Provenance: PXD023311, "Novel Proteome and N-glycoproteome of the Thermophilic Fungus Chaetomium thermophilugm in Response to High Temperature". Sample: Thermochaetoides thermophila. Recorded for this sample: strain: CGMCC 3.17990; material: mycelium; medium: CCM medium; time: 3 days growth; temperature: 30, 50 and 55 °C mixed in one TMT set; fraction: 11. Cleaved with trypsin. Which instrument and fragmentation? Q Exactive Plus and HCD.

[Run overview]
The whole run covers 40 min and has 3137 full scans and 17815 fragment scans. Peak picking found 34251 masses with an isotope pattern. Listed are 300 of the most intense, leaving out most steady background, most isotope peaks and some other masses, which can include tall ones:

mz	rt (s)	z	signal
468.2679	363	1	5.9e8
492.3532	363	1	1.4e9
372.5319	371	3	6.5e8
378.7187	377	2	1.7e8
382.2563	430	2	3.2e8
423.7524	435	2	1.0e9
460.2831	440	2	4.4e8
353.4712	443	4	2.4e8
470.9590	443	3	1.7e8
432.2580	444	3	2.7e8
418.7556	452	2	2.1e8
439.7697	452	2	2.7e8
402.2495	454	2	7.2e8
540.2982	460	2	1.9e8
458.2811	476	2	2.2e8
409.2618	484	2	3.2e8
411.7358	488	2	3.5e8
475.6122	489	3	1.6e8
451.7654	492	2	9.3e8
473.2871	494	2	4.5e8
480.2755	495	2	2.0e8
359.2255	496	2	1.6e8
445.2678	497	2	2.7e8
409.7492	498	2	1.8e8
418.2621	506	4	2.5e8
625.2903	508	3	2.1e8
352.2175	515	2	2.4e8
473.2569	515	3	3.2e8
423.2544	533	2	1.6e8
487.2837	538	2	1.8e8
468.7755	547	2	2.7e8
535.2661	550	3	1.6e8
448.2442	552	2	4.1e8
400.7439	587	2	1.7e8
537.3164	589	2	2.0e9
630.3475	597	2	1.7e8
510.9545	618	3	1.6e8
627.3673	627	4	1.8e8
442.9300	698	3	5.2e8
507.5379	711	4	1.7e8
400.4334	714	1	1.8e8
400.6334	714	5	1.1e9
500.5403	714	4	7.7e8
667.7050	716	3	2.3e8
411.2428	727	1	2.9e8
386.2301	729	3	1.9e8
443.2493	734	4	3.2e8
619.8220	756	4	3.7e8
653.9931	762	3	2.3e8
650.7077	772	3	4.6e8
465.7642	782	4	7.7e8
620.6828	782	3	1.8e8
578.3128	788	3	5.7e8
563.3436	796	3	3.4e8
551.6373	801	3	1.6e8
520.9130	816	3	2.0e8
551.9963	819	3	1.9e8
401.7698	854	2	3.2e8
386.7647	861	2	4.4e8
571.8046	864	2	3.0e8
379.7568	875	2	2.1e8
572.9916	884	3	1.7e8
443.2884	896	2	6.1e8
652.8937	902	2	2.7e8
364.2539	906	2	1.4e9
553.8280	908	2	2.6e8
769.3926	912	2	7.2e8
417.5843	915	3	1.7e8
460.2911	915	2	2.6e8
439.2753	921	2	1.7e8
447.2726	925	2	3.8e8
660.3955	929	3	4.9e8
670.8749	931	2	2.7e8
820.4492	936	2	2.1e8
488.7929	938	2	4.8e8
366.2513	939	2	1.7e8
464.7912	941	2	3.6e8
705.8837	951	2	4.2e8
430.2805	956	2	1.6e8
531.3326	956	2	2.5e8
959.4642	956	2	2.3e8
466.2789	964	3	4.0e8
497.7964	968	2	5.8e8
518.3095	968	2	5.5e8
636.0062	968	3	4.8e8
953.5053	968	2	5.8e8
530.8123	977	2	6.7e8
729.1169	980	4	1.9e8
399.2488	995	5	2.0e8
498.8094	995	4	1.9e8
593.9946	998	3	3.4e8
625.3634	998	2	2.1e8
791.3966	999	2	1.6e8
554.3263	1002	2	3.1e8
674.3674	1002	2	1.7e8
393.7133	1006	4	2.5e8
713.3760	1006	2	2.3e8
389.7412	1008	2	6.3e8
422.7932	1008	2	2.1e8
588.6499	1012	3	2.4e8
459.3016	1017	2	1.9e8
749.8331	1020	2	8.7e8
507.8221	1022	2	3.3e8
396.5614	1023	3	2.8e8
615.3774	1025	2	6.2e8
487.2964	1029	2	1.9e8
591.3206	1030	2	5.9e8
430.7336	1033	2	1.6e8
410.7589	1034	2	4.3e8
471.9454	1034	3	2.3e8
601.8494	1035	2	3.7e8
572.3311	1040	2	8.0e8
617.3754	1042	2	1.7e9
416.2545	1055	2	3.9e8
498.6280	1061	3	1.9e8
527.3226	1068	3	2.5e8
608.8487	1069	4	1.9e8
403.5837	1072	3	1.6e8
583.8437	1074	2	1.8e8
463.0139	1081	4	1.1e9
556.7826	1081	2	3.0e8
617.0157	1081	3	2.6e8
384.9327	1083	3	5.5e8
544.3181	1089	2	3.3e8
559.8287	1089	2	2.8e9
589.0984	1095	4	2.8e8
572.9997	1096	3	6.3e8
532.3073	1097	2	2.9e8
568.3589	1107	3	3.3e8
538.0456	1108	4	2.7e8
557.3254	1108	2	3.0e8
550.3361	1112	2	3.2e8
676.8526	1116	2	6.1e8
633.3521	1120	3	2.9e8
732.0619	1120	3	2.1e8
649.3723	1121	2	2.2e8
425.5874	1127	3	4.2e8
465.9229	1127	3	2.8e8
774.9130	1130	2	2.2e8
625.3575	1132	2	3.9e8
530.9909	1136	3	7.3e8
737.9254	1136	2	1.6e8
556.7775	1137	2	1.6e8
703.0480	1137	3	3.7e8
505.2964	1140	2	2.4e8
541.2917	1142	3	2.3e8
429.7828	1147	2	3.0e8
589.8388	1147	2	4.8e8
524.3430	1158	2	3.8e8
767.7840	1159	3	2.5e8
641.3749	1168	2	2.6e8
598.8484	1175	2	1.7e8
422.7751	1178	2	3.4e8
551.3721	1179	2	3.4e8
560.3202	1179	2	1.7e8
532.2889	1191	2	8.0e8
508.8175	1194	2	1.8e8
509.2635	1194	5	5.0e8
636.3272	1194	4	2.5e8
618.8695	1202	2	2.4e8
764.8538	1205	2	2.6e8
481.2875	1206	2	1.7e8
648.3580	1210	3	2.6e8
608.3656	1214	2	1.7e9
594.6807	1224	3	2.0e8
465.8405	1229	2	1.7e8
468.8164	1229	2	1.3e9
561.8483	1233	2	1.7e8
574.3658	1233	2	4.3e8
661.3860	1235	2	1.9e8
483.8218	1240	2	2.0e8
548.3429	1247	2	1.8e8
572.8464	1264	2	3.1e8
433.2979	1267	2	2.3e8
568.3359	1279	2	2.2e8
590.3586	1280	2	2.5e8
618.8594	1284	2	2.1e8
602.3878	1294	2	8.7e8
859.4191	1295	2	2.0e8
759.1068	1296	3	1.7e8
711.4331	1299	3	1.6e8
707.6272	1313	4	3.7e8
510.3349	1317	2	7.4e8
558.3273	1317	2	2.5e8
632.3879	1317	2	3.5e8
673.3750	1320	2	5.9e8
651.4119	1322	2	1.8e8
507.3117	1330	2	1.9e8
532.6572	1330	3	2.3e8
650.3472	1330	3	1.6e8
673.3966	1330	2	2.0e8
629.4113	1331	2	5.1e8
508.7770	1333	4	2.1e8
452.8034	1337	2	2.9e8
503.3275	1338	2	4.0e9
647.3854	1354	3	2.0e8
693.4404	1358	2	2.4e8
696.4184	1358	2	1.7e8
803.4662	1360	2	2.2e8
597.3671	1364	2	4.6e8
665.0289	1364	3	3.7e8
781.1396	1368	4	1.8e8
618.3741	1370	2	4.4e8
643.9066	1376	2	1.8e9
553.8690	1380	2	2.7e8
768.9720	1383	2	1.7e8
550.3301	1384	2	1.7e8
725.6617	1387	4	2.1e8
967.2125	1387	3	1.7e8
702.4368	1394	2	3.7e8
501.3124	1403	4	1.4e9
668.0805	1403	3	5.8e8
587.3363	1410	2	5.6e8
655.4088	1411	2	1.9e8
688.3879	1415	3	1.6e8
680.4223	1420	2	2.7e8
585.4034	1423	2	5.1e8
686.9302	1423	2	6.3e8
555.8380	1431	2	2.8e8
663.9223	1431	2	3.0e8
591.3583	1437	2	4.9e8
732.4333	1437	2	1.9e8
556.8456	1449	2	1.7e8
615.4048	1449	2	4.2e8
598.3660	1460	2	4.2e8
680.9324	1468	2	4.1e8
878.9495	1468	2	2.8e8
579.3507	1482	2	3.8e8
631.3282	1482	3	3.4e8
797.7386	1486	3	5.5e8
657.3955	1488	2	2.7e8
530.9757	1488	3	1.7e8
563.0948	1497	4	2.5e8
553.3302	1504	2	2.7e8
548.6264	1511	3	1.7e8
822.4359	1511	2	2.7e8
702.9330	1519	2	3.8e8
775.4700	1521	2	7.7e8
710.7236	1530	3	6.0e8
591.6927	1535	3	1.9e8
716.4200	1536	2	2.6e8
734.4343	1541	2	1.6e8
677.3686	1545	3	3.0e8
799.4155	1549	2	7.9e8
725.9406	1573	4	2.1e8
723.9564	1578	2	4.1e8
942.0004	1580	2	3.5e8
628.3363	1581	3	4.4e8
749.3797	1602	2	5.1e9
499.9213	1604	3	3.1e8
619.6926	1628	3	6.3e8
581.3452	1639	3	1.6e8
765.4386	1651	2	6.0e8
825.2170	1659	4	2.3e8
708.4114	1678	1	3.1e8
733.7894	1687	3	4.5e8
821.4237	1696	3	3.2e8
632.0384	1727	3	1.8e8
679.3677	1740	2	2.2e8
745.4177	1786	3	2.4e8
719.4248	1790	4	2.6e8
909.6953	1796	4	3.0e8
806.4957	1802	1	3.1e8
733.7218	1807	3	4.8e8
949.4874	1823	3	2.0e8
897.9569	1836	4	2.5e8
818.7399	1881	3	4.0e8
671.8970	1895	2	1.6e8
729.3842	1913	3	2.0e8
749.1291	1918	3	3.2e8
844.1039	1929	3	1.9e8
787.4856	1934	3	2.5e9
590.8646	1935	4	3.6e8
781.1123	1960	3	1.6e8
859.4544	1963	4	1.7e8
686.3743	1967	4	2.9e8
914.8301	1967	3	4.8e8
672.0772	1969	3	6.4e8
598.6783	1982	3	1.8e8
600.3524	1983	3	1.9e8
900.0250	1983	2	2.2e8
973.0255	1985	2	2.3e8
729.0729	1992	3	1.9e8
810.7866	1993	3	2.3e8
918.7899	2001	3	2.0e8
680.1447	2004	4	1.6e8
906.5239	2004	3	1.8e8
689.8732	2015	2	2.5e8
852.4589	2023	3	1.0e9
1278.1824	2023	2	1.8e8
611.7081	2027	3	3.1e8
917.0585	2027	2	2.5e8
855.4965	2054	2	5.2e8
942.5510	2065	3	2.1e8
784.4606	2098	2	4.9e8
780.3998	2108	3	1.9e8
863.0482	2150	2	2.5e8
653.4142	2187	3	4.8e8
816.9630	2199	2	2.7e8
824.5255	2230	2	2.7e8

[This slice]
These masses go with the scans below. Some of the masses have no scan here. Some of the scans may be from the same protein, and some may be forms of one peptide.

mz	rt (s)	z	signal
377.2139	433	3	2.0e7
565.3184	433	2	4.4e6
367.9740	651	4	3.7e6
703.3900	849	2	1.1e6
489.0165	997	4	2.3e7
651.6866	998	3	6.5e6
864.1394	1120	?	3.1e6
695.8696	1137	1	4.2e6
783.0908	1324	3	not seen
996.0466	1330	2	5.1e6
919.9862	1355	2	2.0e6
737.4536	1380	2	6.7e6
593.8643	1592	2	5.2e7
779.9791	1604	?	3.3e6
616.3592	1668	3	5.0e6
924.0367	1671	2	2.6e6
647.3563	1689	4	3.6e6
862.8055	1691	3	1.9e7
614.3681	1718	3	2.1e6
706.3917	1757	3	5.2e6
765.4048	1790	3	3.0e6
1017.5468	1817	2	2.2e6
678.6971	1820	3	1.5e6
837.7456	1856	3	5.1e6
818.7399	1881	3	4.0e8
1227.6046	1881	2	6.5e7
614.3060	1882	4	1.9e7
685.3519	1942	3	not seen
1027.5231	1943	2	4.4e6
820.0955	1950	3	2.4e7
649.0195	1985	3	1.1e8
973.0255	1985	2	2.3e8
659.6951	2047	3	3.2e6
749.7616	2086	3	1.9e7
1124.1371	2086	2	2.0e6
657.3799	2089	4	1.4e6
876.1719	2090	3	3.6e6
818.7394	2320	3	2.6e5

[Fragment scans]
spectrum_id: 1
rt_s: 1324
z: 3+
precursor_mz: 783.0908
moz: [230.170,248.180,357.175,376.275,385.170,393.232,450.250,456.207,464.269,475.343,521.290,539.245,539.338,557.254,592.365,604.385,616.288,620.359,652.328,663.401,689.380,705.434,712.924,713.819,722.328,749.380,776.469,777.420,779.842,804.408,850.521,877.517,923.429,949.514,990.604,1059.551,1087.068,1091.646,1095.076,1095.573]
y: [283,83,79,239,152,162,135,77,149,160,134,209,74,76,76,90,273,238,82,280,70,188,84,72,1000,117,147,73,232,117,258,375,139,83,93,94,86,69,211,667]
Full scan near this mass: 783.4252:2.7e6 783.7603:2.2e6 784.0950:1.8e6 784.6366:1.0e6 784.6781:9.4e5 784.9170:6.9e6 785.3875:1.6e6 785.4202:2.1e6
Sequence: [TMT6plex]-GYSQEELAAYRPTIYK[TMT6plex]
Chance of being right: 90%
Peak annotations: 230.170: cleaved tag; 376.275: y1; 450.250: b2; 539.338: y2; 712.924: y10 2+; 749.380: b11 2+; 777.420: parent-NH3 3+; 850.521: y5; 923.429: b6; 949.514: y14 2+

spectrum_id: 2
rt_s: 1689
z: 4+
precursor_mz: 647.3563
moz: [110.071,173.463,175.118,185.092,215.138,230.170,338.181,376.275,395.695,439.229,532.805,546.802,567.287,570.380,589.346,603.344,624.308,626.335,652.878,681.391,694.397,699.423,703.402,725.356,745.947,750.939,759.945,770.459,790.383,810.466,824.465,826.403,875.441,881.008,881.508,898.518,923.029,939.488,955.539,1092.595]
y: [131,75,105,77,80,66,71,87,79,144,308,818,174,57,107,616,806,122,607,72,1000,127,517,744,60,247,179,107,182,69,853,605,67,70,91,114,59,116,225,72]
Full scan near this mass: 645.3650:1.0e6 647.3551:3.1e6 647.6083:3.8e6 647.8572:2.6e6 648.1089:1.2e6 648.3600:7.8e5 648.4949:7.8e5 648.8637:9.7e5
Sequence: [TMT6plex]-LLNEAQGHIVTLELTTGQTYR
Chance of being right: 99%
Peak annotations: 110.071: H immonium; 175.118: y1; 215.138: TL internal; 230.170: cleaved tag; 338.181: y2; 439.229: y3; 546.802: b8 2+; 567.287: y4; 570.380: b3; 603.344: b9 2+; 624.308: y5; 652.878: b10 2+; 694.397: b11-H2O 2+; 699.423: b4; 703.402: b11 2+; 725.356: y6; 750.939: b12-H2O 2+; 759.945: b12 2+; 770.459: b5; 824.465: b13 2+; 826.403: y7; 881.008: b14 2+; 881.508: b14 2+ 13C; 898.518: b6; 939.488: y8; 955.539: b7; 1092.595: b8

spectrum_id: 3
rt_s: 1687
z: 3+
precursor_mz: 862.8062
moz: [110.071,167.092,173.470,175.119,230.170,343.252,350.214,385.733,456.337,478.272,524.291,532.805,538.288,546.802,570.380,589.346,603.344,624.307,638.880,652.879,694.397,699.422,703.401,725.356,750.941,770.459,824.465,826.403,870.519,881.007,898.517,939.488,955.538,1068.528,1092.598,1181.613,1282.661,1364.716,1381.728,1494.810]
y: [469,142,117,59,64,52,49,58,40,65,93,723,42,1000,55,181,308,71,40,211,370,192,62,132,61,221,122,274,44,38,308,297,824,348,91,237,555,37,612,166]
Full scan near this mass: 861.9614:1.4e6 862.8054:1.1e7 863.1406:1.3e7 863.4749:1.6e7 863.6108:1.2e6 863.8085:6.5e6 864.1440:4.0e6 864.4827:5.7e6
Same neutral mass as scan 2, at another charge and at about the same time. The peaks in common include that scan's b11 2+, b13 2+, b14 2+, y1, y5, y6, y7 and y8.
Sequence: [TMT6plex]-LLNEAQGHIVTLELTTGQTYR
Chance of being right: 99%
Peak annotations: 110.071: H immonium; 175.119: y1; 230.170: cleaved tag; 343.252: b1; 456.337: b2; 538.288: b8-NH3 2+; 546.802: b8 2+; 570.380: b3; 603.344: b9 2+; 624.307: y5; 652.879: b10 2+; 694.397: b11-H2O 2+; 699.422: b4; 703.401: b11 2+; 725.356: y6; 750.941: b12-H2O 2+; 770.459: b5; 824.465: b13 2+; 826.403: y7; 870.519: a6; 881.007: b14 2+; 898.517: b6; 939.488: y8; 955.538: b7; 1068.528: y9; 1092.598: b8; 1181.613: y10; 1282.661: y11; 1381.728: y12; 1494.810: y13

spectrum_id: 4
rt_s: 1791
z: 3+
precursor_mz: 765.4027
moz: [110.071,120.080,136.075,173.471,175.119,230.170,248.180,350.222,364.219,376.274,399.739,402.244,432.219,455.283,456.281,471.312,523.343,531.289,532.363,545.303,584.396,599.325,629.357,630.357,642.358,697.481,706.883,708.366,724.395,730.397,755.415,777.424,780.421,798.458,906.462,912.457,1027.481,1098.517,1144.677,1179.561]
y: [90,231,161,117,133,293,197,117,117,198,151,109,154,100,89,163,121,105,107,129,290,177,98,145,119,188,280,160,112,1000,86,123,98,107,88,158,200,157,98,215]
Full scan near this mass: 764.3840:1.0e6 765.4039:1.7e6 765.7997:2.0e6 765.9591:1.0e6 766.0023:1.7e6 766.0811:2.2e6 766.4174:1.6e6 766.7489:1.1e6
Sequence: unidentified

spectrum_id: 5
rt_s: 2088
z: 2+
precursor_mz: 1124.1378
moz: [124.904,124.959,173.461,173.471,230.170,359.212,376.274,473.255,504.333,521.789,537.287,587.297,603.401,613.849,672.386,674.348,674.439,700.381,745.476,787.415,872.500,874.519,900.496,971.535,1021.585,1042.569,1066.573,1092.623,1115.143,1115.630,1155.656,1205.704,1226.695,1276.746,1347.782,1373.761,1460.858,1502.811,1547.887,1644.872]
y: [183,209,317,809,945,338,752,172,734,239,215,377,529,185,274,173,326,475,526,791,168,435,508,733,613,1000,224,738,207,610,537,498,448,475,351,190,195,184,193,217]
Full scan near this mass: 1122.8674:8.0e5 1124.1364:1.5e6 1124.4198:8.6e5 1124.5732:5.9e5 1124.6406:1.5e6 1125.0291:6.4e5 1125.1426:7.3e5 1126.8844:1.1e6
Sequence: [TMT6plex]-EGGNLSLAALAFEAAVQK[TMT6plex]
Chance of being right: 99%
Peak annotations: 230.170: cleaved tag; 359.212: b1; 376.274: y1; 473.255: b3; 504.333: y2; 587.297: b4; 603.401: y3; 672.386: a5; 674.439: y4; 700.381: b5; 745.476: y5; 787.415: b6; 872.500: a7; 874.519: y6; 900.496: b7; 971.535: b8; 1021.585: y7; 1042.569: b9; 1092.623: y8; 1115.143: parent-H2O 2+; 1115.630: parent-NH3 2+; 1155.656: b10; 1205.704: y9; 1226.695: b11; 1276.746: y10; 1347.782: y11; 1373.761: b12; 1460.858: y12; 1502.811: b13; 1547.887: y13; 1644.872: b15

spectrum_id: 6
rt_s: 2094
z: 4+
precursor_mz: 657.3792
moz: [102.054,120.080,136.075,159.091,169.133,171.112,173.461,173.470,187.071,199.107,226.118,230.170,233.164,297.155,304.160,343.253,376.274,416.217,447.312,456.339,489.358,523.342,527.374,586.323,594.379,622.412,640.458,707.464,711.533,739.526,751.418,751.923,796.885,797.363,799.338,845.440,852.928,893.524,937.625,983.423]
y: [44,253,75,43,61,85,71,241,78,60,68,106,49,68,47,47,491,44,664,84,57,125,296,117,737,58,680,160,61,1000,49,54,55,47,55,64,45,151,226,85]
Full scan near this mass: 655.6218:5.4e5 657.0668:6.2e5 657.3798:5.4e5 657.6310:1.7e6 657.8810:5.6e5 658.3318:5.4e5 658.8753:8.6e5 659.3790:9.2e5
Sequence: [TMT6plex]-LLALVPTPQAC[Carbamidomethyl]SGPVGELFAK[TMT6plex]
Chance of being right: 99%
Peak annotations: 102.054: E immonium; 120.080: F immonium; 171.112: PT-CO internal; 187.071: GE internal; 199.107: PT internal; 226.118: PQ internal; 230.170: cleaved tag; 297.155: PQA internal; 343.253: b1; 376.274: y1; 447.312: y2; 456.339: b2; 527.374: b3; 594.379: y3; 640.458: b4; 707.464: y4; 711.533: a5; 739.526: b5; 845.440: y14 2+; 893.524: y6; 937.625: b7

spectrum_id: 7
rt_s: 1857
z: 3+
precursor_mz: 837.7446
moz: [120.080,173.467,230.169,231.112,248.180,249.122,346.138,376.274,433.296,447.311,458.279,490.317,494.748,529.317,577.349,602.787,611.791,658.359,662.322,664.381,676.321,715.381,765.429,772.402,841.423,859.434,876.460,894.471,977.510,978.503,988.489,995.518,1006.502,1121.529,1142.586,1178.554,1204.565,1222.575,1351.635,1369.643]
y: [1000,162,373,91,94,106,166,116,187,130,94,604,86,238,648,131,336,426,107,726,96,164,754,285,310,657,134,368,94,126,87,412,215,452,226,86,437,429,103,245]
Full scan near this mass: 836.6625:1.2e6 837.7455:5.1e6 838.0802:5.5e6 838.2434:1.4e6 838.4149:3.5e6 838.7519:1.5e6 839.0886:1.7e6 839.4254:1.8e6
Sequence: none found

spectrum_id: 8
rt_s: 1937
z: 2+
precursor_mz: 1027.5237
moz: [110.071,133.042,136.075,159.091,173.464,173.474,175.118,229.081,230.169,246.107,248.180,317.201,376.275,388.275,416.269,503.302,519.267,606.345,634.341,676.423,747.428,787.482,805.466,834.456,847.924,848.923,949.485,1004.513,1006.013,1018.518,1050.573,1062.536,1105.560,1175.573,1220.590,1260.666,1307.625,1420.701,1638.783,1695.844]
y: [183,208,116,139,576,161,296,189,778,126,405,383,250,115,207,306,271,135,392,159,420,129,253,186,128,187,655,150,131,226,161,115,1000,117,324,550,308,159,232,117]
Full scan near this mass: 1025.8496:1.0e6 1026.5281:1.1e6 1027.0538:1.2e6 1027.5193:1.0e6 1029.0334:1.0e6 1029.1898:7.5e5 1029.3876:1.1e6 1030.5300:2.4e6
Sequence: [TMT6plex]-SVSMLSN[Deamidated]TTAIAEAWSR
Chance of being right: 99%
Peak annotations: 159.091: W immonium; 175.118: y1; 230.169: cleaved tag; 317.201: b1; 388.275: a2; 416.269: b2; 503.302: b3; 519.267: y4; 606.345: a4; 634.341: b4; 747.428: b5; 834.456: b6; 949.485: b7; 1004.513: y9; 1018.518: parent-H2O 2+; 1105.560: y10; 1220.590: y11; 1307.625: y12; 1420.701: y13; 1638.783: y15

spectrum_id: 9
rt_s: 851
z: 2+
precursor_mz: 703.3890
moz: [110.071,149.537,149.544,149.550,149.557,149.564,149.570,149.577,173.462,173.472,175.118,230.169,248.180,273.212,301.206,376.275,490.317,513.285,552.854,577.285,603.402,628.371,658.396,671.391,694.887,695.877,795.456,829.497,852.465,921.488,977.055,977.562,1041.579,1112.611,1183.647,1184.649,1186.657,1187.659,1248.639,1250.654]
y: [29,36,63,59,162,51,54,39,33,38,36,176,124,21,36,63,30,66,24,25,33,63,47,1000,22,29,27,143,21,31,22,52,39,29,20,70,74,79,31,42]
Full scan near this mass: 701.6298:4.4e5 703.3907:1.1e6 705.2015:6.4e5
Sequence: [TMT6plex]-AM[Oxidation]EPELNK[TMT6plex]
Chance of being right: 90%
Peak annotations: 230.169: cleaved tag; 273.212: a1; 301.206: b1; 376.275: y1; 490.317: y2; 513.285: b3-CH4SO; 577.285: b3; 603.402: y3; 671.391: parent-CH4SO 2+; 829.497: y5; 852.465: b6-CH4SO; 1041.579: y7-CH4SO

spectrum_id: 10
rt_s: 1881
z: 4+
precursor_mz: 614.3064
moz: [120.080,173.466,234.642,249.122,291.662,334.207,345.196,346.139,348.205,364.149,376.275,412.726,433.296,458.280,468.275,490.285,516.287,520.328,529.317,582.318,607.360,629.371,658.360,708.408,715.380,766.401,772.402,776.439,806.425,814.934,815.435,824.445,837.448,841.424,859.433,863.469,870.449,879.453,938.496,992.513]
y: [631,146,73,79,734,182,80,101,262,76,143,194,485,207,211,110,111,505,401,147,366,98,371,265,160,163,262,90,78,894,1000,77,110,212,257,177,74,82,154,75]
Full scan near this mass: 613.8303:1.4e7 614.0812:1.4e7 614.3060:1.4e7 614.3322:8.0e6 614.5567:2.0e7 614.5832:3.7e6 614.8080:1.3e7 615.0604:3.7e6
Sequence: [TMT6plex]-DIAEGGSFDTFFTETSSGK[TMT6plex]
Chance of being right: 99%
Peak annotations: 120.080: F immonium; 249.122: TF internal; 345.196: b1; 346.139: FDT-H2O internal; 364.149: FDT internal; 376.275: y1; 433.296: y2; 458.280: b2; 520.328: y3; 529.317: b3; 607.360: y4; 658.360: b4; 708.408: y5; 715.380: b5; 772.402: b6; 837.448: y6; 841.424: b7-H2O; 859.433: b7; 938.496: y7

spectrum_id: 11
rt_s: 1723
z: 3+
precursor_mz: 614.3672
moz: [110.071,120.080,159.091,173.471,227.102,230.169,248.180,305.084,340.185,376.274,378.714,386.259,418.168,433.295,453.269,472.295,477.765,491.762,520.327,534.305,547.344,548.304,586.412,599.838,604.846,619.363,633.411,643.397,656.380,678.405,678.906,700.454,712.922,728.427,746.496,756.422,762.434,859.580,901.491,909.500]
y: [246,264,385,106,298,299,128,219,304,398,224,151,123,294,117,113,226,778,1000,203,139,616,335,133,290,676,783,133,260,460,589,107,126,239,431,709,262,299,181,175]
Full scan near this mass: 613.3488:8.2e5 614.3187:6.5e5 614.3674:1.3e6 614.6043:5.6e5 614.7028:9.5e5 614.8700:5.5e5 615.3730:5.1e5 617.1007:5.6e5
Sequence: [TMT6plex]-Q[Deamidated]LFHPELLISGK[TMT6plex]
Chance of being right: 98%
Peak annotations: 110.071: H immonium; 120.080: F immonium; 227.102: PE internal; 230.169: cleaved tag; 340.185: PEL internal; 376.274: y1; 378.714: b4 2+; 433.295: y2; 453.269: PELL internal; 472.295: b2; 491.762: b6 2+; 520.327: y3; 548.304: b7 2+; 604.846: b8 2+; 619.363: b3; 633.411: y4; 728.427: a4; 746.496: y5; 756.422: b4; 859.580: y6

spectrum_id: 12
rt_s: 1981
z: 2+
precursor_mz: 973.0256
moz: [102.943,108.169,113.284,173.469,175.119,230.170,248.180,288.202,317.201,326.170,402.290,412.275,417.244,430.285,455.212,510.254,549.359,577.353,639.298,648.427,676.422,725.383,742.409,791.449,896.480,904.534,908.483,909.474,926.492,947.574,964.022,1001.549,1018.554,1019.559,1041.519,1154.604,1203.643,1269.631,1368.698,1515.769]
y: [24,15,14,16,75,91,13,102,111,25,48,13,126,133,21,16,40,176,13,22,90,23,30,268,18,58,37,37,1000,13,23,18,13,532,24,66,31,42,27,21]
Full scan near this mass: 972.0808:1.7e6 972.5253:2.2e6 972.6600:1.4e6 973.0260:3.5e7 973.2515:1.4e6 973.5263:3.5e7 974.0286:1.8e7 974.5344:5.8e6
Sequence: [TMT6plex]-SLFVDLDPSPIDEIR
Chance of being right: 99%
Peak annotations: 175.119: y1; 230.170: cleaved tag; 288.202: y2; 317.201: b1; 326.170: LDP internal; 402.290: a2; 412.275: b2-H2O; 417.244: y3; 430.285: b2; 455.212: PIDE internal; 510.254: PSPID internal; 549.359: a3; 577.353: b3; 639.298: PSPIDE internal; 648.427: a4; 676.422: b4; 725.383: y6-NH3; 742.409: y6; 791.449: b5; 904.534: b6; 908.483: y8-H2O; 909.474: y8-NH3; 926.492: y8; 964.022: parent-H2O 2+; 1001.549: b7-H2O; 1019.559: b7; 1041.519: y9; 1154.604: y10; 1203.643: b9; 1269.631: y11; 1368.698: y12; 1515.769: y13

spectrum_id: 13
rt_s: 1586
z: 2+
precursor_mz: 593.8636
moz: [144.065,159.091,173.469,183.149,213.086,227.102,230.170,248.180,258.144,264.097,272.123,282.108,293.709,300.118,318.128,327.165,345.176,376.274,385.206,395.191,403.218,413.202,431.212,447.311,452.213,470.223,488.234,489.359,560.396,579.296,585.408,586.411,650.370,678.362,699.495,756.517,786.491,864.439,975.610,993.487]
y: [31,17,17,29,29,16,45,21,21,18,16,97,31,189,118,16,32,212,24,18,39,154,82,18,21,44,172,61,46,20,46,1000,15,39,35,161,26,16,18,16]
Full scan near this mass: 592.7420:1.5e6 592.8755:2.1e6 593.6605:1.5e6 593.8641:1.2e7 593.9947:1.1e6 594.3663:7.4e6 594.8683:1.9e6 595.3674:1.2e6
Sequence: [Acetyl]-TSSIGIPIK[TMT6plex]
Chance of being right: 99%
Peak annotations: 144.065: b1; 213.086: b2-H2O; 230.170: cleaved tag; 258.144: SIG internal; 300.118: b3-H2O; 318.128: b3; 345.176: SSIG internal; 376.274: y1; 403.218: a4; 413.202: b4-H2O; 431.212: b4; 470.223: b5-H2O; 488.234: b5; 489.359: y2; 586.411: y3; 699.495: y4; 756.517: y5

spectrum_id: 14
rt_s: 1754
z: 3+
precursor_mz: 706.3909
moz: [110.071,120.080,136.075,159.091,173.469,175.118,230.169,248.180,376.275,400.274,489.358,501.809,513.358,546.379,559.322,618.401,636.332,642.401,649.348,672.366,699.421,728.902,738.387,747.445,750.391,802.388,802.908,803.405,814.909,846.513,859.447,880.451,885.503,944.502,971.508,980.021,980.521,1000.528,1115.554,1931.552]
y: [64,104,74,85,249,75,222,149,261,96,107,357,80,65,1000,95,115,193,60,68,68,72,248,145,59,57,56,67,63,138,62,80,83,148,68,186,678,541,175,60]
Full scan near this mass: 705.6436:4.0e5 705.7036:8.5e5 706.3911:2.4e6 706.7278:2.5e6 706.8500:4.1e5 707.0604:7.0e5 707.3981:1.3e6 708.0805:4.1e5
Sequence: [TMT6plex]-GILEGWDDRVEELK[TMT6plex]
Chance of being right: 99%
Peak annotations: 159.091: W immonium; 230.169: cleaved tag; 376.275: y1; 400.274: b2; 489.358: y2; 501.809: y6 2+; 513.358: b3; 559.322: y7 2+; 618.401: y3; 636.332: b9 2+; 642.401: b4; 699.421: b5; 738.387: y10 2+; 747.445: y4; 750.391: b11 2+; 802.908: y11 2+; 803.405: y11 2+ 13C; 814.909: b12 2+; 846.513: y5; 859.447: y12 2+; 885.503: b6; 1000.528: b7; 1115.554: b8

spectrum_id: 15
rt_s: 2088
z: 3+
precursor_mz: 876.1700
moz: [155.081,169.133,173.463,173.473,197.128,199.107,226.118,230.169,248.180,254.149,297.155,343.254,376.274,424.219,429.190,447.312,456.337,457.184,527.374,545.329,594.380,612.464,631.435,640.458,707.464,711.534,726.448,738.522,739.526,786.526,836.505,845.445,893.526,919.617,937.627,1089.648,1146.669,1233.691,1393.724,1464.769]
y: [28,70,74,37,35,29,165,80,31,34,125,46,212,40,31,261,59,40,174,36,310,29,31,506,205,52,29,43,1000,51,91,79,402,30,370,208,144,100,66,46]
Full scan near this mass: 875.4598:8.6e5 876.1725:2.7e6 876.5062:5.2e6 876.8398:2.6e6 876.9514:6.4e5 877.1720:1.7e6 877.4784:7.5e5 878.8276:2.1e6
Same neutral mass as scan 6, at another charge and at about the same time. Shared peaks include scan 6's b5, b7, y1, y2, y3, y4, y6 and y14 2+.
Sequence: [TMT6plex]-LLALVPTPQAC[Carbamidomethyl]SGPVGELFAK[TMT6plex]
Chance of being right: 99%
Peak annotations: 155.081: GP internal; 169.133: VP-CO internal; 197.128: VP internal; 199.107: PT internal; 226.118: PQ internal; 230.169: cleaved tag; 254.149: GPV internal; 297.155: PQA internal; 343.254: b1; 376.274: y1; 424.219: PTPQ internal; 447.312: y2; 456.337: b2; 457.184: PQAC[Carbamidomethyl] internal; 527.374: b3; 545.329: y8 2+; 594.380: y3; 612.464: a4; 640.458: b4; 707.464: y4; 711.534: a5; 739.526: b5; 836.505: y5; 845.445: y14 2+; 893.526: y6; 919.617: b7-H2O; 937.627: b7; 1089.648: y8; 1146.669: y9; 1233.691: y10; 1393.724: y11; 1464.769: y12

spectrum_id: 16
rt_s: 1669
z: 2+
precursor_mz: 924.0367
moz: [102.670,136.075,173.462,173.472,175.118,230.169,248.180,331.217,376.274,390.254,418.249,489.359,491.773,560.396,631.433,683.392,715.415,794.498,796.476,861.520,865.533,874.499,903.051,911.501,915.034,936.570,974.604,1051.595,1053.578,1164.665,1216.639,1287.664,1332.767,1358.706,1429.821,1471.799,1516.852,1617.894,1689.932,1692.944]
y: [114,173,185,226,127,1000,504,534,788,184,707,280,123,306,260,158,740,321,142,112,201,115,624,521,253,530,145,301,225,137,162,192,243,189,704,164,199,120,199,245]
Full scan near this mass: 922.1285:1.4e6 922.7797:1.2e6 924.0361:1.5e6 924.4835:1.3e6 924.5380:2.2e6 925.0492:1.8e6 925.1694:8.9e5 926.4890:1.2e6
Sequence: [TMT6plex]-TSPPAIDAAYAALK[TMT6plex]
Chance of being right: 99%
Peak annotations: 136.075: Y immonium; 230.169: cleaved tag; 331.217: b1; 376.274: y1; 390.254: a2; 418.249: b2; 489.359: y2; 560.396: y3; 631.433: y4; 683.392: b5; 715.415: y12 2+; 794.498: y5; 796.476: b6; 865.533: y6; 911.501: b7; 915.034: parent-H2O 2+; 936.570: y7; 1051.595: y8; 1053.578: b9; 1216.639: b10; 1287.664: b11; 1332.767: y11; 1358.706: b12; 1429.821: y12; 1471.799: b13; 1516.852: y13

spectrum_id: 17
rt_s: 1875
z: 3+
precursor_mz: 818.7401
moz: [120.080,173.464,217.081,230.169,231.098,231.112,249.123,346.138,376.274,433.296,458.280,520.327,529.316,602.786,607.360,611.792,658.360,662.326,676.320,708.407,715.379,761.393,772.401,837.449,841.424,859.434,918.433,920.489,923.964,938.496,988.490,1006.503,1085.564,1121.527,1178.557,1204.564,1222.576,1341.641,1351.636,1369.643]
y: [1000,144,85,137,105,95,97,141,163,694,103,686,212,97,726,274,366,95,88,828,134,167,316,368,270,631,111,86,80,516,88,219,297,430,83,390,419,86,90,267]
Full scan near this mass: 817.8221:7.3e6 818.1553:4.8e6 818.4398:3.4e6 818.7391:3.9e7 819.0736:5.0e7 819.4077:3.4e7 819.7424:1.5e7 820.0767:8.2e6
Same neutral mass as scan 10, at another charge and at about the same time. Shared peaks include scan 10's b7, y1, y2, y3, y4, y5, y6 and y7.
Sequence: [TMT6plex]-DIAEGGSFDTFFTETSSGK[TMT6plex]
Chance of being right: 99%
Peak annotations: 120.080: F immonium; 217.081: DT internal; 230.169: cleaved tag; 231.098: TE internal; 231.112: TF-H2O internal; 249.123: TF internal; 376.274: y1; 433.296: y2; 458.280: b2; 520.327: y3; 529.316: b3; 607.360: y4; 658.360: b4; 708.407: y5; 715.379: b5; 772.401: b6; 837.449: y6; 841.424: b7-H2O; 859.434: b7; 920.489: y7-H2O; 938.496: y7; 988.490: b8-H2O; 1006.503: b8; 1085.564: y8; 1121.527: b9; 1204.564: b10-H2O; 1222.576: b10; 1341.641: a11; 1351.636: b11-H2O; 1369.643: b11

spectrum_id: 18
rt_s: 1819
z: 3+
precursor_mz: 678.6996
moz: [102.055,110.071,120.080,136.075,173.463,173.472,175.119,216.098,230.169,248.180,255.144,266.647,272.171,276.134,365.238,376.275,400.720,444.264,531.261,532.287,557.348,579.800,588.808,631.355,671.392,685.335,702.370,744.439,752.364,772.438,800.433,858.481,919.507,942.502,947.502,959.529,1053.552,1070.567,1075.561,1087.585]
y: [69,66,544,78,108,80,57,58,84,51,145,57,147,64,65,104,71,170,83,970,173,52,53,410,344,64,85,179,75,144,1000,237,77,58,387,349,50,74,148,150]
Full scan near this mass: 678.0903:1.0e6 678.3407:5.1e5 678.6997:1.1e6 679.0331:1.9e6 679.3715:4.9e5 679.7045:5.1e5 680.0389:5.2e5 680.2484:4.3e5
Sequence: [TMT6plex]-VDLNEFQTNLVPYPR
Chance of being right: 99%
Peak annotations: 102.055: E immonium; 120.080: F immonium; 136.075: Y immonium; 175.119: y1; 216.098: TN internal; 230.169: cleaved tag; 255.144: y2-NH3; 266.647: y4 2+; 272.171: y2; 276.134: FQ internal; 444.264: b2; 532.287: y4; 557.348: b3; 631.355: y5; 671.392: b4; 744.439: y6; 772.438: a5; 800.433: b5; 858.481: y7; 919.507: a6; 942.502: y8-NH3; 947.502: b6; 959.529: y8; 1070.567: y9-NH3; 1075.561: b7; 1087.585: y9

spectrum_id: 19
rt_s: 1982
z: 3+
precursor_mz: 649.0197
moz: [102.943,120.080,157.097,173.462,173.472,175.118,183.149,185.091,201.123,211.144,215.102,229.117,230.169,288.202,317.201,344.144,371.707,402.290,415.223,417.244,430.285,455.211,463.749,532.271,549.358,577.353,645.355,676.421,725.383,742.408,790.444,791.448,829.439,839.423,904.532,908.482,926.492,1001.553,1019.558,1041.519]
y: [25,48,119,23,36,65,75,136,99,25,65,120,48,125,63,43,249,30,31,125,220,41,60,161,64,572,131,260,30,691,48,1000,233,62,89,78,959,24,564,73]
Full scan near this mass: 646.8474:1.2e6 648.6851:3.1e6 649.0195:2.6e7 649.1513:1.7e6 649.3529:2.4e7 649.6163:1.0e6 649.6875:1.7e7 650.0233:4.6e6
The same neutral mass as scan 12, in a different charge state and at about the same time. Shared peaks include that scan's b6, b7, y1, y2, y3, y6, y8 and y9.
Sequence: [TMT6plex]-SLFVDLDPSPIDEIR
Chance of being right: 99%
Peak annotations: 120.080: F immonium; 157.097: PS-CO internal; 175.118: y1; 183.149: PI-CO internal; 185.091: PS internal; 201.123: DL-CO internal; 211.144: PI internal; 215.102: VD internal; 229.117: DL internal; 230.169: cleaved tag; 288.202: y2; 317.201: b1; 344.144: DLD internal; 371.707: y6 2+; 402.290: a2; 415.223: y7 2+; 417.244: y3; 430.285: b2; 455.211: PIDE internal; 463.749: y8 2+; 532.271: y4; 549.358: a3; 577.353: b3; 645.355: y5; 676.421: b4; 725.383: y6-NH3; 742.408: y6; 791.448: b5; 829.439: y7; 904.532: b6; 908.482: y8-H2O; 926.492: y8; 1001.553: b7-H2O; 1019.558: b7; 1041.519: y9

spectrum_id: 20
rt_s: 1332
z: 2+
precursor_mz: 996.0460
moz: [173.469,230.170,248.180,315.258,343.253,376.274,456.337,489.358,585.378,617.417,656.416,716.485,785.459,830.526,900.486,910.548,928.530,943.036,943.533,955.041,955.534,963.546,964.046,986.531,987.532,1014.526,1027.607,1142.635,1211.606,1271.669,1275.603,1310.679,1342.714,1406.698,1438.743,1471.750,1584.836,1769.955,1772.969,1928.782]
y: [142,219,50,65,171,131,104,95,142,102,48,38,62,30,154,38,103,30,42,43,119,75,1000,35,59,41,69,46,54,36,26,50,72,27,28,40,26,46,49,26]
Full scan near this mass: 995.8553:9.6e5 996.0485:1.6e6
Sequence: [TMT6plex]-LIEAEDNM[Oxidation]NVQLK[TMT6plex]
Chance of being right: 99%
Peak annotations: 230.170: cleaved tag; 315.258: a1; 343.253: b1; 376.274: y1; 456.337: b2; 489.358: y2; 585.378: b3; 617.417: y3; 656.416: b4; 716.485: y4; 785.459: b5; 830.526: y5; 900.486: b6; 964.046: parent-CH4SO 2+; 986.531: a7; 987.532: parent-NH3 2+; 1014.526: b7; 1027.607: y7-CH4SO; 1142.635: y8-CH4SO; 1211.606: b9-CH4SO; 1271.669: y9-CH4SO; 1275.603: b9; 1310.679: b10-CH4SO; 1342.714: y10-CH4SO; 1406.698: y10; 1471.750: y11-CH4SO; 1584.836: y12-CH4SO

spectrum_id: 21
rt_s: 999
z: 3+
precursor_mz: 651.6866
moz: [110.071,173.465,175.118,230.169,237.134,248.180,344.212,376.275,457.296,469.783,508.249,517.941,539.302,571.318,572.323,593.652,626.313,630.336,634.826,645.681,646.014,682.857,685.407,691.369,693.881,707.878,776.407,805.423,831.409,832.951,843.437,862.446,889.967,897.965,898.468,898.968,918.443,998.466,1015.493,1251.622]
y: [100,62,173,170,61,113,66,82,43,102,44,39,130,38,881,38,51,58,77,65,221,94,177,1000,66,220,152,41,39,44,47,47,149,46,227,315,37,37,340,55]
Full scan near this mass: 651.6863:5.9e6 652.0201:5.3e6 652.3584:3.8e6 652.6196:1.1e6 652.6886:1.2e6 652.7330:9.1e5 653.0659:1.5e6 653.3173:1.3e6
Sequence: [TMT6plex]-NLDIPRPSYEHLNR
Chance of being right: 99%
Peak annotations: 110.071: H immonium; 175.118: y1; 230.169: cleaved tag; 344.212: b1; 457.296: b2; 469.783: b6 2+; 508.249: y8 2+; 539.302: y4; 572.323: b3; 626.313: y10-NH3 2+; 634.826: y10 2+; 645.681: parent-H2O 3+; 646.014: parent-NH3 3+; 682.857: y11-NH3 2+; 685.407: b4; 691.369: y11 2+; 707.878: b10 2+; 776.407: b11 2+; 805.423: y13 2+; 831.409: y6; 832.951: b12 2+; 889.967: b13 2+; 918.443: y7; 998.466: y8-NH3; 1015.493: y8; 1251.622: y10-NH3

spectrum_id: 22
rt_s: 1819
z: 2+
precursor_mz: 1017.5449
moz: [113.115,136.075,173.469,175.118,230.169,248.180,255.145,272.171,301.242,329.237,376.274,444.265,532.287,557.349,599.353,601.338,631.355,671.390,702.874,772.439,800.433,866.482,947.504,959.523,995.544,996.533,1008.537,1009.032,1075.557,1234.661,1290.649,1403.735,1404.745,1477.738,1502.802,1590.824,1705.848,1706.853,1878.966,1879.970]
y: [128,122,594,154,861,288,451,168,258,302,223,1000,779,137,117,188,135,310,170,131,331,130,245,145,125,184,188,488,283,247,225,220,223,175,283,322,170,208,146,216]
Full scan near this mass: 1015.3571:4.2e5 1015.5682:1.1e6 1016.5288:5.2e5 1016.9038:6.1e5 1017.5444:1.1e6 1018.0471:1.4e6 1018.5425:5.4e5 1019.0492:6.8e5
Same neutral mass as scan 18, at another charge and at about the same time. The peaks in common include that scan's b5, b6, b7, y1, y2, y4, y5 and y8.
Sequence: [TMT6plex]-VDLNEFQTNLVPYPR
Chance of being right: 99%
Peak annotations: 136.075: Y immonium; 175.118: y1; 230.169: cleaved tag; 255.145: y2-NH3; 272.171: y2; 301.242: a1; 329.237: b1; 444.265: b2; 532.287: y4; 557.349: b3; 631.355: y5; 671.390: b4; 772.439: a5; 800.433: b5; 947.504: b6; 959.523: y8; 1008.537: parent-H2O 2+; 1009.032: parent-NH3 2+; 1075.557: b7; 1234.661: y10; 1290.649: b9; 1403.735: b10; 1404.745: b10 13C; 1477.738: y12; 1502.802: b11; 1590.824: y13; 1705.848: y14; 1706.853: y14 13C

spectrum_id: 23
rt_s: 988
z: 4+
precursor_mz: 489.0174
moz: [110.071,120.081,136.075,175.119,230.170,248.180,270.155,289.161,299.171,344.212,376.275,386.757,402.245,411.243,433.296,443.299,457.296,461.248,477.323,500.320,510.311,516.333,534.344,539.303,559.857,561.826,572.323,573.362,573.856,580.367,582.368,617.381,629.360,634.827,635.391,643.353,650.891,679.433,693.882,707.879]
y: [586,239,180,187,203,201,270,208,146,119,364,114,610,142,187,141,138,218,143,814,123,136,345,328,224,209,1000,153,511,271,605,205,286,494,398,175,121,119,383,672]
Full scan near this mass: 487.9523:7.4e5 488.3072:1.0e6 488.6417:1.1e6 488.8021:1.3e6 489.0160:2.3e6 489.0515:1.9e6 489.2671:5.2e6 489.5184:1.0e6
The same neutral mass as scan 21, at another charge and at about the same time. The peaks in common include that scan's b1, b2, b3, b10 2+, y1, y4 and y10 2+.
Sequence: [TMT6plex]-NLDIPRPSYEHLNR
Chance of being right: 99%
Peak annotations: 110.071: H immonium; 136.075: Y immonium; 175.119: y1; 230.170: cleaved tag; 270.155: y4 2+; 289.161: y2; 344.212: b1; 402.245: y3; 457.296: b2; 461.248: y11 3+; 539.303: y4; 561.826: b8 2+; 572.323: b3; 634.827: y10 2+; 643.353: b9 2+; 707.879: b10 2+

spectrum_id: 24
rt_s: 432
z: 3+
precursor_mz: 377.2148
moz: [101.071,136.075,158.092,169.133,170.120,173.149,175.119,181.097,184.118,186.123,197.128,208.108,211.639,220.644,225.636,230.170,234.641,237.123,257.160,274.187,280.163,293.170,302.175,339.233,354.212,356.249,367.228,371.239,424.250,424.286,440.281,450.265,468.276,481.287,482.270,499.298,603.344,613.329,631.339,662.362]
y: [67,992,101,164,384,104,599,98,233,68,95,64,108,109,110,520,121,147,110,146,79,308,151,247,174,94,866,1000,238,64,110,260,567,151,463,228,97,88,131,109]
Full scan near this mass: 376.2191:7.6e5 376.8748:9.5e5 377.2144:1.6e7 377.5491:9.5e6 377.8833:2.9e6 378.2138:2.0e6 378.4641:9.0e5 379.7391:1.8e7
Sequence: [TMT6plex]-HTYQPVR
Chance of being right: 99%
Peak annotations: 101.071: Q immonium; 136.075: Y immonium; 158.092: y1-NH3; 169.133: PV-CO internal; 175.119: y1; 184.118: b1 2+; 186.123: y3 2+; 197.128: PV internal; 225.636: b2-H2O 2+; 230.170: cleaved tag; 234.641: b2 2+; 257.160: y2-NH3; 274.187: y2; 339.233: a1; 354.212: y3-NH3; 367.228: b1; 371.239: y3; 440.281: a2; 450.265: b2-H2O; 468.276: b2; 481.287: y4-H2O; 482.270: y4-NH3; 499.298: y4; 603.344: a3; 613.329: b3-H2O; 631.339: b3; 662.362: y5

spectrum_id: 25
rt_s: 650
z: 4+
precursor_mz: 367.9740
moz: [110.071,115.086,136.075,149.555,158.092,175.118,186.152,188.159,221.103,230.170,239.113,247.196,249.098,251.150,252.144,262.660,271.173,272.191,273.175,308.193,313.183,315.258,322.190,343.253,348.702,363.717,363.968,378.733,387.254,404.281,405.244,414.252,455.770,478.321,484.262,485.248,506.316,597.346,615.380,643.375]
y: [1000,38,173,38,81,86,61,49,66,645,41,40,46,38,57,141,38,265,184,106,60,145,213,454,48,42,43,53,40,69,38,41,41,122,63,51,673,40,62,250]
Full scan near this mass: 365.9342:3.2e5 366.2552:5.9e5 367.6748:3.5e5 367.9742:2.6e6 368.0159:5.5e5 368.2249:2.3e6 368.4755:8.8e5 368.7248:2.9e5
Sequence: no reliable match

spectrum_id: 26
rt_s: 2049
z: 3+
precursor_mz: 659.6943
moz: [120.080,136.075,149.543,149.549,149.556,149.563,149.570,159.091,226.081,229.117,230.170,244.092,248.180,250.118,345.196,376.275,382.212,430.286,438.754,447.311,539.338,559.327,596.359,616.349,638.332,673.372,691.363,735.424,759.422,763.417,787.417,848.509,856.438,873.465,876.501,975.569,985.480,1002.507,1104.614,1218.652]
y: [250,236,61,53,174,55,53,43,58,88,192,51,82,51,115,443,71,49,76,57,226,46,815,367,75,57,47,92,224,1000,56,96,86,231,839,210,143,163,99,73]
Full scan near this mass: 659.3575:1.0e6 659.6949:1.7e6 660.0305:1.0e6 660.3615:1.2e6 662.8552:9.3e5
Sequence: [TMT6plex]-N[Deamidated]LSAFLVENYGYK[TMT6plex]
Chance of being right: 99%
Peak annotations: 120.080: F immonium; 136.075: Y immonium; 226.081: EN-H2O internal; 229.117: VE internal; 230.170: cleaved tag; 244.092: EN internal; 345.196: b1; 376.275: y1; 430.286: a2; 539.338: y2; 596.359: y3; 616.349: b4; 735.424: a5; 759.422: y4; 763.417: b5; 848.509: a6; 856.438: y5-NH3; 873.465: y5; 876.501: b6; 975.569: b7; 985.480: y6-NH3; 1002.507: y6; 1104.614: b8; 1218.652: b9

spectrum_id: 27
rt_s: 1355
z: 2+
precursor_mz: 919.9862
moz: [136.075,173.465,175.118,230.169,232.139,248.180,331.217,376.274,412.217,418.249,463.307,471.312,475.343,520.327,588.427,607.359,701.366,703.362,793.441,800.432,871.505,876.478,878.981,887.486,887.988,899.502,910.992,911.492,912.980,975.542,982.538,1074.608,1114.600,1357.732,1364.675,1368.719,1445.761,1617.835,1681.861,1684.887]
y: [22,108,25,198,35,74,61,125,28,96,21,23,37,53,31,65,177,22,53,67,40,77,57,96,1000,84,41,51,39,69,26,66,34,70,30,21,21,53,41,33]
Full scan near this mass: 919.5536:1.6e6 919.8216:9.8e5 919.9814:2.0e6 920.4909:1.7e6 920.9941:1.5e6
Sequence: [TMT6plex]-TSPADVVM[Oxidation]WSGSK[TMT6plex]
Chance of being right: 99%
Peak annotations: 230.169: cleaved tag; 331.217: b1; 376.274: y1; 418.249: b2; 463.307: y2; 520.327: y3; 607.359: y4; 701.366: b5; 793.441: y5; 800.432: b6; 871.505: a7; 876.478: y6-CH4SO; 887.988: parent-CH4SO 2+; 899.502: b7; 975.542: y7-CH4SO; 982.538: b8-CH4SO; 1074.608: y8-CH4SO; 1357.732: y11-CH4SO

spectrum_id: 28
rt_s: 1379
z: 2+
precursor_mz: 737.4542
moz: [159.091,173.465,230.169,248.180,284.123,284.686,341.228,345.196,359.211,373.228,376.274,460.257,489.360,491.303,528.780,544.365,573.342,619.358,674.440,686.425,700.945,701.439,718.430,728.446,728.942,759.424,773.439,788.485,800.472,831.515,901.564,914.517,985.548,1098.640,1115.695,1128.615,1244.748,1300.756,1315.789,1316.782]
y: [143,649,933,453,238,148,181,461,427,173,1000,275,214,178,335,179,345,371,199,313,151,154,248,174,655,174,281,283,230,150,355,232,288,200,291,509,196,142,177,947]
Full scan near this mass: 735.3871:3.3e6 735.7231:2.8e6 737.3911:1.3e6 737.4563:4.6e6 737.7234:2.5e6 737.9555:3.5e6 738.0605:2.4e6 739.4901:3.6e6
Sequence: [TMT6plex]-ETILNNALK[TMT6plex]
Chance of being right: 99%
Peak annotations: 230.169: cleaved tag; 359.211: b1; 376.274: y1; 460.257: b2; 489.360: y2; 573.342: b3; 674.440: y4; 686.425: b4; 728.446: parent-H2O 2+; 728.942: parent-NH3 2+; 788.485: y5; 800.472: b5; 901.564: y6; 914.517: b6; 985.548: b7; 1098.640: b8; 1115.695: y8

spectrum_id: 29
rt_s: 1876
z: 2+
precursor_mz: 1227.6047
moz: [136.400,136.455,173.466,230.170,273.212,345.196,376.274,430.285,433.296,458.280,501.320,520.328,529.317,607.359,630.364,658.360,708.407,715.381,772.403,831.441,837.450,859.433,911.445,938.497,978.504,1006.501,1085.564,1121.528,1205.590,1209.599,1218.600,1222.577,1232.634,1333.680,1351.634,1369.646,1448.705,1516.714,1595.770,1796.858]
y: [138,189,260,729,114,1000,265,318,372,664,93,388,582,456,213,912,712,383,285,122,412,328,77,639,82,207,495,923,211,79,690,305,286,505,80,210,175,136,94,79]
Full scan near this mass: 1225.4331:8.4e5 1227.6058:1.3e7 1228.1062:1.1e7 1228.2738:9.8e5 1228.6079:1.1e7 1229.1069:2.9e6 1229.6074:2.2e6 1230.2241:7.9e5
Same neutral mass as scan 10, in a different charge state and at about the same time. The peaks in common include scan 10's b7, y1, y2, y3, y4, y5, y6 and y7.
Sequence: [TMT6plex]-DIAEGGSFDTFFTETSSGK[TMT6plex]
Chance of being right: 99%
Peak annotations: 230.170: cleaved tag; 345.196: b1; 376.274: y1; 430.285: a2; 433.296: y2; 458.280: b2; 501.320: a3; 520.328: y3; 529.317: b3; 607.359: y4; 630.364: a4; 658.360: b4; 708.407: y5; 715.381: b5; 772.403: b6; 831.441: a7; 837.450: y6; 859.433: b7; 938.497: y7; 978.504: a8; 1006.501: b8; 1085.564: y8; 1121.528: b9; 1218.600: parent-H2O 2+; 1222.577: b10; 1232.634: y9; 1333.680: y10; 1351.634: b11-H2O; 1369.646: b11; 1448.705: y11; 1516.714: b12; 1595.770: y12; 1796.858: y15

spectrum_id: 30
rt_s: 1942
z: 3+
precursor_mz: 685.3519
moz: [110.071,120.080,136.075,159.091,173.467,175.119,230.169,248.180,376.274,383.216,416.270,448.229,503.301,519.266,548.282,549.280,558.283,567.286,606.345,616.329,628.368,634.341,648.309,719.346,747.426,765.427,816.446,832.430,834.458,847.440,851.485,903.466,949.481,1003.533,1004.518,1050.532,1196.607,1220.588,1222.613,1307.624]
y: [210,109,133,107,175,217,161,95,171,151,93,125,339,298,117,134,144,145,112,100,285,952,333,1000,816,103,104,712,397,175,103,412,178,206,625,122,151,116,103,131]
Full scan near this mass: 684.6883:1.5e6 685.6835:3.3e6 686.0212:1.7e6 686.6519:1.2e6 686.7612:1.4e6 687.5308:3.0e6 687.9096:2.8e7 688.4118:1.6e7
Same neutral mass as scan 8, at another charge and at about the same time. The peaks in common include that scan's b5, b6, b7, y1, y4, y9, y11 and y12.
Sequence: [TMT6plex]-SVSMLSN[Deamidated]TTAIAEAWSR
Chance of being right: 98%
Peak annotations: 159.091: W immonium; 175.119: y1; 230.169: cleaved tag; 416.270: b2; 448.229: y3; 503.301: b3; 519.266: y4; 606.345: a4; 616.329: b4-H2O; 634.341: b4; 648.309: y5; 719.346: y6; 747.426: b5; 816.446: b6-H2O; 832.430: y7; 834.458: b6; 903.466: y8; 949.481: b7; 1004.518: y9; 1050.532: b8; 1220.588: y11; 1222.613: b10; 1307.624: y12

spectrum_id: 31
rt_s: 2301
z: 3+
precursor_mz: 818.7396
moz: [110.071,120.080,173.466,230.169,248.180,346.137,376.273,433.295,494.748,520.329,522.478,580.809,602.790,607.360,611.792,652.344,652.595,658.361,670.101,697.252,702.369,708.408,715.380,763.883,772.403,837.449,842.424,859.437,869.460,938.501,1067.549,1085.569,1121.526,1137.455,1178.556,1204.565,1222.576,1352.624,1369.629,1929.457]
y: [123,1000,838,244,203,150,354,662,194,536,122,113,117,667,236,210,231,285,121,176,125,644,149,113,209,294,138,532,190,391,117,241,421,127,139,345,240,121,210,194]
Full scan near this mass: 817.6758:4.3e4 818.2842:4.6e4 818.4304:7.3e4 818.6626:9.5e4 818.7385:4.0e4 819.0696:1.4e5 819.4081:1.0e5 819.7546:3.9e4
Same neutral mass as scan 10, in a different charge state, but 7 min later. Recurring here: that scan's b7, y1, y2, y3, y4, y5, y6 and y7.
Sequence: [TMT6plex]-DIAEGGSFDTFFTETSSGK[TMT6plex]
Chance of being right: 99%
Peak annotations: 120.080: F immonium; 230.169: cleaved tag; 376.273: y1; 433.295: y2; 520.329: y3; 607.360: y4; 658.361: b4; 708.408: y5; 715.380: b5; 772.403: b6; 837.449: y6; 859.437: b7; 938.501: y7; 1067.549: y8-H2O; 1085.569: y8; 1121.526: b9; 1204.565: b10-H2O; 1222.576: b10

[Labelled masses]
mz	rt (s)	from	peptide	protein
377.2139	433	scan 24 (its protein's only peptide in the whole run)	[TMT6plex]-HTYQPVR	Putative carbohydrate transmembrane transporter protein (G0S741) (rests on one peptide)
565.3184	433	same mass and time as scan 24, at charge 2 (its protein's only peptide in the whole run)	[TMT6plex]-HTYQPVR	Putative carbohydrate transmembrane transporter protein (G0S741) (rests on one peptide)
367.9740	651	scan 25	not assigned	-
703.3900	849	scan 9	[TMT6plex]-AM[Oxidation]EPELNK[TMT6plex]	Peroxisomal targeting signal receptor (G0S072)
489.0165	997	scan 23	[TMT6plex]-NLDIPRPSYEHLNR	Tubulin alpha chain (G0SHT4)
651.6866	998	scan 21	[TMT6plex]-NLDIPRPSYEHLNR	Tubulin alpha chain (G0SHT4)
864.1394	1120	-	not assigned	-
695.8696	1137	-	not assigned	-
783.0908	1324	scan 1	[TMT6plex]-GYSQEELAAYRPTIYK[TMT6plex]	Guanine nucleotide-binding protein alpha-3 subunit (G0S3W7)
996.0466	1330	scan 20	[TMT6plex]-LIEAEDNM[Oxidation]NVQLK[TMT6plex]	Small nuclear ribonucleoprotein Sm D3 (G0SG70)
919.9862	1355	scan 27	[TMT6plex]-TSPADVVM[Oxidation]WSGSK[TMT6plex]	Peptidase C14 caspase domain-containing protein (G0SI51)
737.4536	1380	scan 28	[TMT6plex]-ETILNNALK[TMT6plex]	Guanine nucleotide-binding protein alpha-3 subunit (G0S3W7)
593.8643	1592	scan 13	[Acetyl]-TSSIGIPIK[TMT6plex]	Small nuclear ribonucleoprotein Sm D3 (G0SG70)
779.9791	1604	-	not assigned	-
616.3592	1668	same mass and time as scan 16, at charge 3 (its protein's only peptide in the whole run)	[TMT6plex]-TSPPAIDAAYAALK[TMT6plex]	Uridine nucleosidase-like protein (G0SDV6) (rests on one peptide)
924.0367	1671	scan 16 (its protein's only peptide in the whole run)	[TMT6plex]-TSPPAIDAAYAALK[TMT6plex]	Uridine nucleosidase-like protein (G0SDV6) (rests on one peptide)
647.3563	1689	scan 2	[TMT6plex]-LLNEAQGHIVTLELTTGQTYR	Small nuclear ribonucleoprotein Sm D3 (G0SG70)
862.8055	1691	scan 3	[TMT6plex]-LLNEAQGHIVTLELTTGQTYR	Small nuclear ribonucleoprotein Sm D3 (G0SG70)
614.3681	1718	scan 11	[TMT6plex]-Q[Deamidated]LFHPELLISGK[TMT6plex]	Tubulin alpha chain (G0SHT4)
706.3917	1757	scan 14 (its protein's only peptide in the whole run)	[TMT6plex]-GILEGWDDRVEELK[TMT6plex]	Tyrosine-protein phosphatase-like protein (G0S275) (rests on one peptide)
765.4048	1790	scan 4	not assigned	-
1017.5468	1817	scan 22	[TMT6plex]-VDLNEFQTNLVPYPR	Tubulin alpha chain (G0SHT4)
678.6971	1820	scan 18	[TMT6plex]-VDLNEFQTNLVPYPR	Tubulin alpha chain (G0SHT4)
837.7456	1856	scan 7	not assigned	-
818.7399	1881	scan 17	[TMT6plex]-DIAEGGSFDTFFTETSSGK[TMT6plex]	Tubulin alpha chain (G0SHT4)
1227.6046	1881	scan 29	[TMT6plex]-DIAEGGSFDTFFTETSSGK[TMT6plex]	Tubulin alpha chain (G0SHT4)
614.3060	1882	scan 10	[TMT6plex]-DIAEGGSFDTFFTETSSGK[TMT6plex]	Tubulin alpha chain (G0SHT4)
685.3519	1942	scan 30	[TMT6plex]-SVSMLSN[Deamidated]TTAIAEAWSR	Tubulin alpha chain (G0SHT4)
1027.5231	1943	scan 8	[TMT6plex]-SVSMLSN[Deamidated]TTAIAEAWSR	Tubulin alpha chain (G0SHT4)
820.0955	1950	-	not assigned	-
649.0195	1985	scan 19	[TMT6plex]-SLFVDLDPSPIDEIR	Tubulin alpha chain (G0SHT4)
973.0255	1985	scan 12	[TMT6plex]-SLFVDLDPSPIDEIR	Tubulin alpha chain (G0SHT4)
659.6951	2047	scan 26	[TMT6plex]-N[Deamidated]LSAFLVENYGYK[TMT6plex]	Peptidase C14 caspase domain-containing protein (G0SI51)
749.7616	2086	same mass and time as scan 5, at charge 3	[TMT6plex]-EGGNLSLAALAFEAAVQK[TMT6plex]	Peroxisomal targeting signal receptor (G0S072)
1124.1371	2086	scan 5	[TMT6plex]-EGGNLSLAALAFEAAVQK[TMT6plex]	Peroxisomal targeting signal receptor (G0S072)
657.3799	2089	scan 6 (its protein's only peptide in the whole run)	[TMT6plex]-LLALVPTPQAC[Carbamidomethyl]SGPVGELFAK[TMT6plex]	Uncharacterized protein (G0SEA5) (rests on one peptide)
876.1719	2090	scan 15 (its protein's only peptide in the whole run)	[TMT6plex]-LLALVPTPQAC[Carbamidomethyl]SGPVGELFAK[TMT6plex]	Uncharacterized protein (G0SEA5) (rests on one peptide)
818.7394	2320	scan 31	[TMT6plex]-DIAEGGSFDTFFTETSSGK[TMT6plex]	Tubulin alpha chain (G0SHT4)

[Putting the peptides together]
- Scans 1 and 28: 2 peptides of Guanine nucleotide-binding protein alpha-3 subunit (CTHT_0039140, G0S3W7, Chaetomium thermophilum). These scans cover residues 62-77 and 342-350 of its 355 residues.
- Scans 2, 3, 13 and 20: 3 peptides of Small nuclear ribonucleoprotein Sm D3 (CTHT_0065260, G0SG70, Chaetomium thermophilum). These scans cover residues 2-31 and 34-46 of its 114 residues.
- Scans 5 and 9: 2 peptides of Peroxisomal targeting signal receptor (CTHT_0008970, G0S072, Chaetomium thermophilum). These scans cover residues 238-245 and 334-351 of its 648 residues.
- Scans 8, 10, 11, 12, 17, 18, 19, 21, 22, 23, 29, 30 and 31: 6 peptides of Tubulin alpha chain (CTHT_0073290, G0SHT4, Chaetomium thermophilum). These scans cover residues 43-61, 66-80, 86-97, 217-230, 251-265 and 380-396 of its 454 residues.
- Scans 26 and 27: 2 peptides of Peptidase C14 caspase domain-containing protein (CTHT_0074520, G0SI51, Chaetomium thermophilum). These scans cover residues 142-154 and 331-343 of its 412 residues.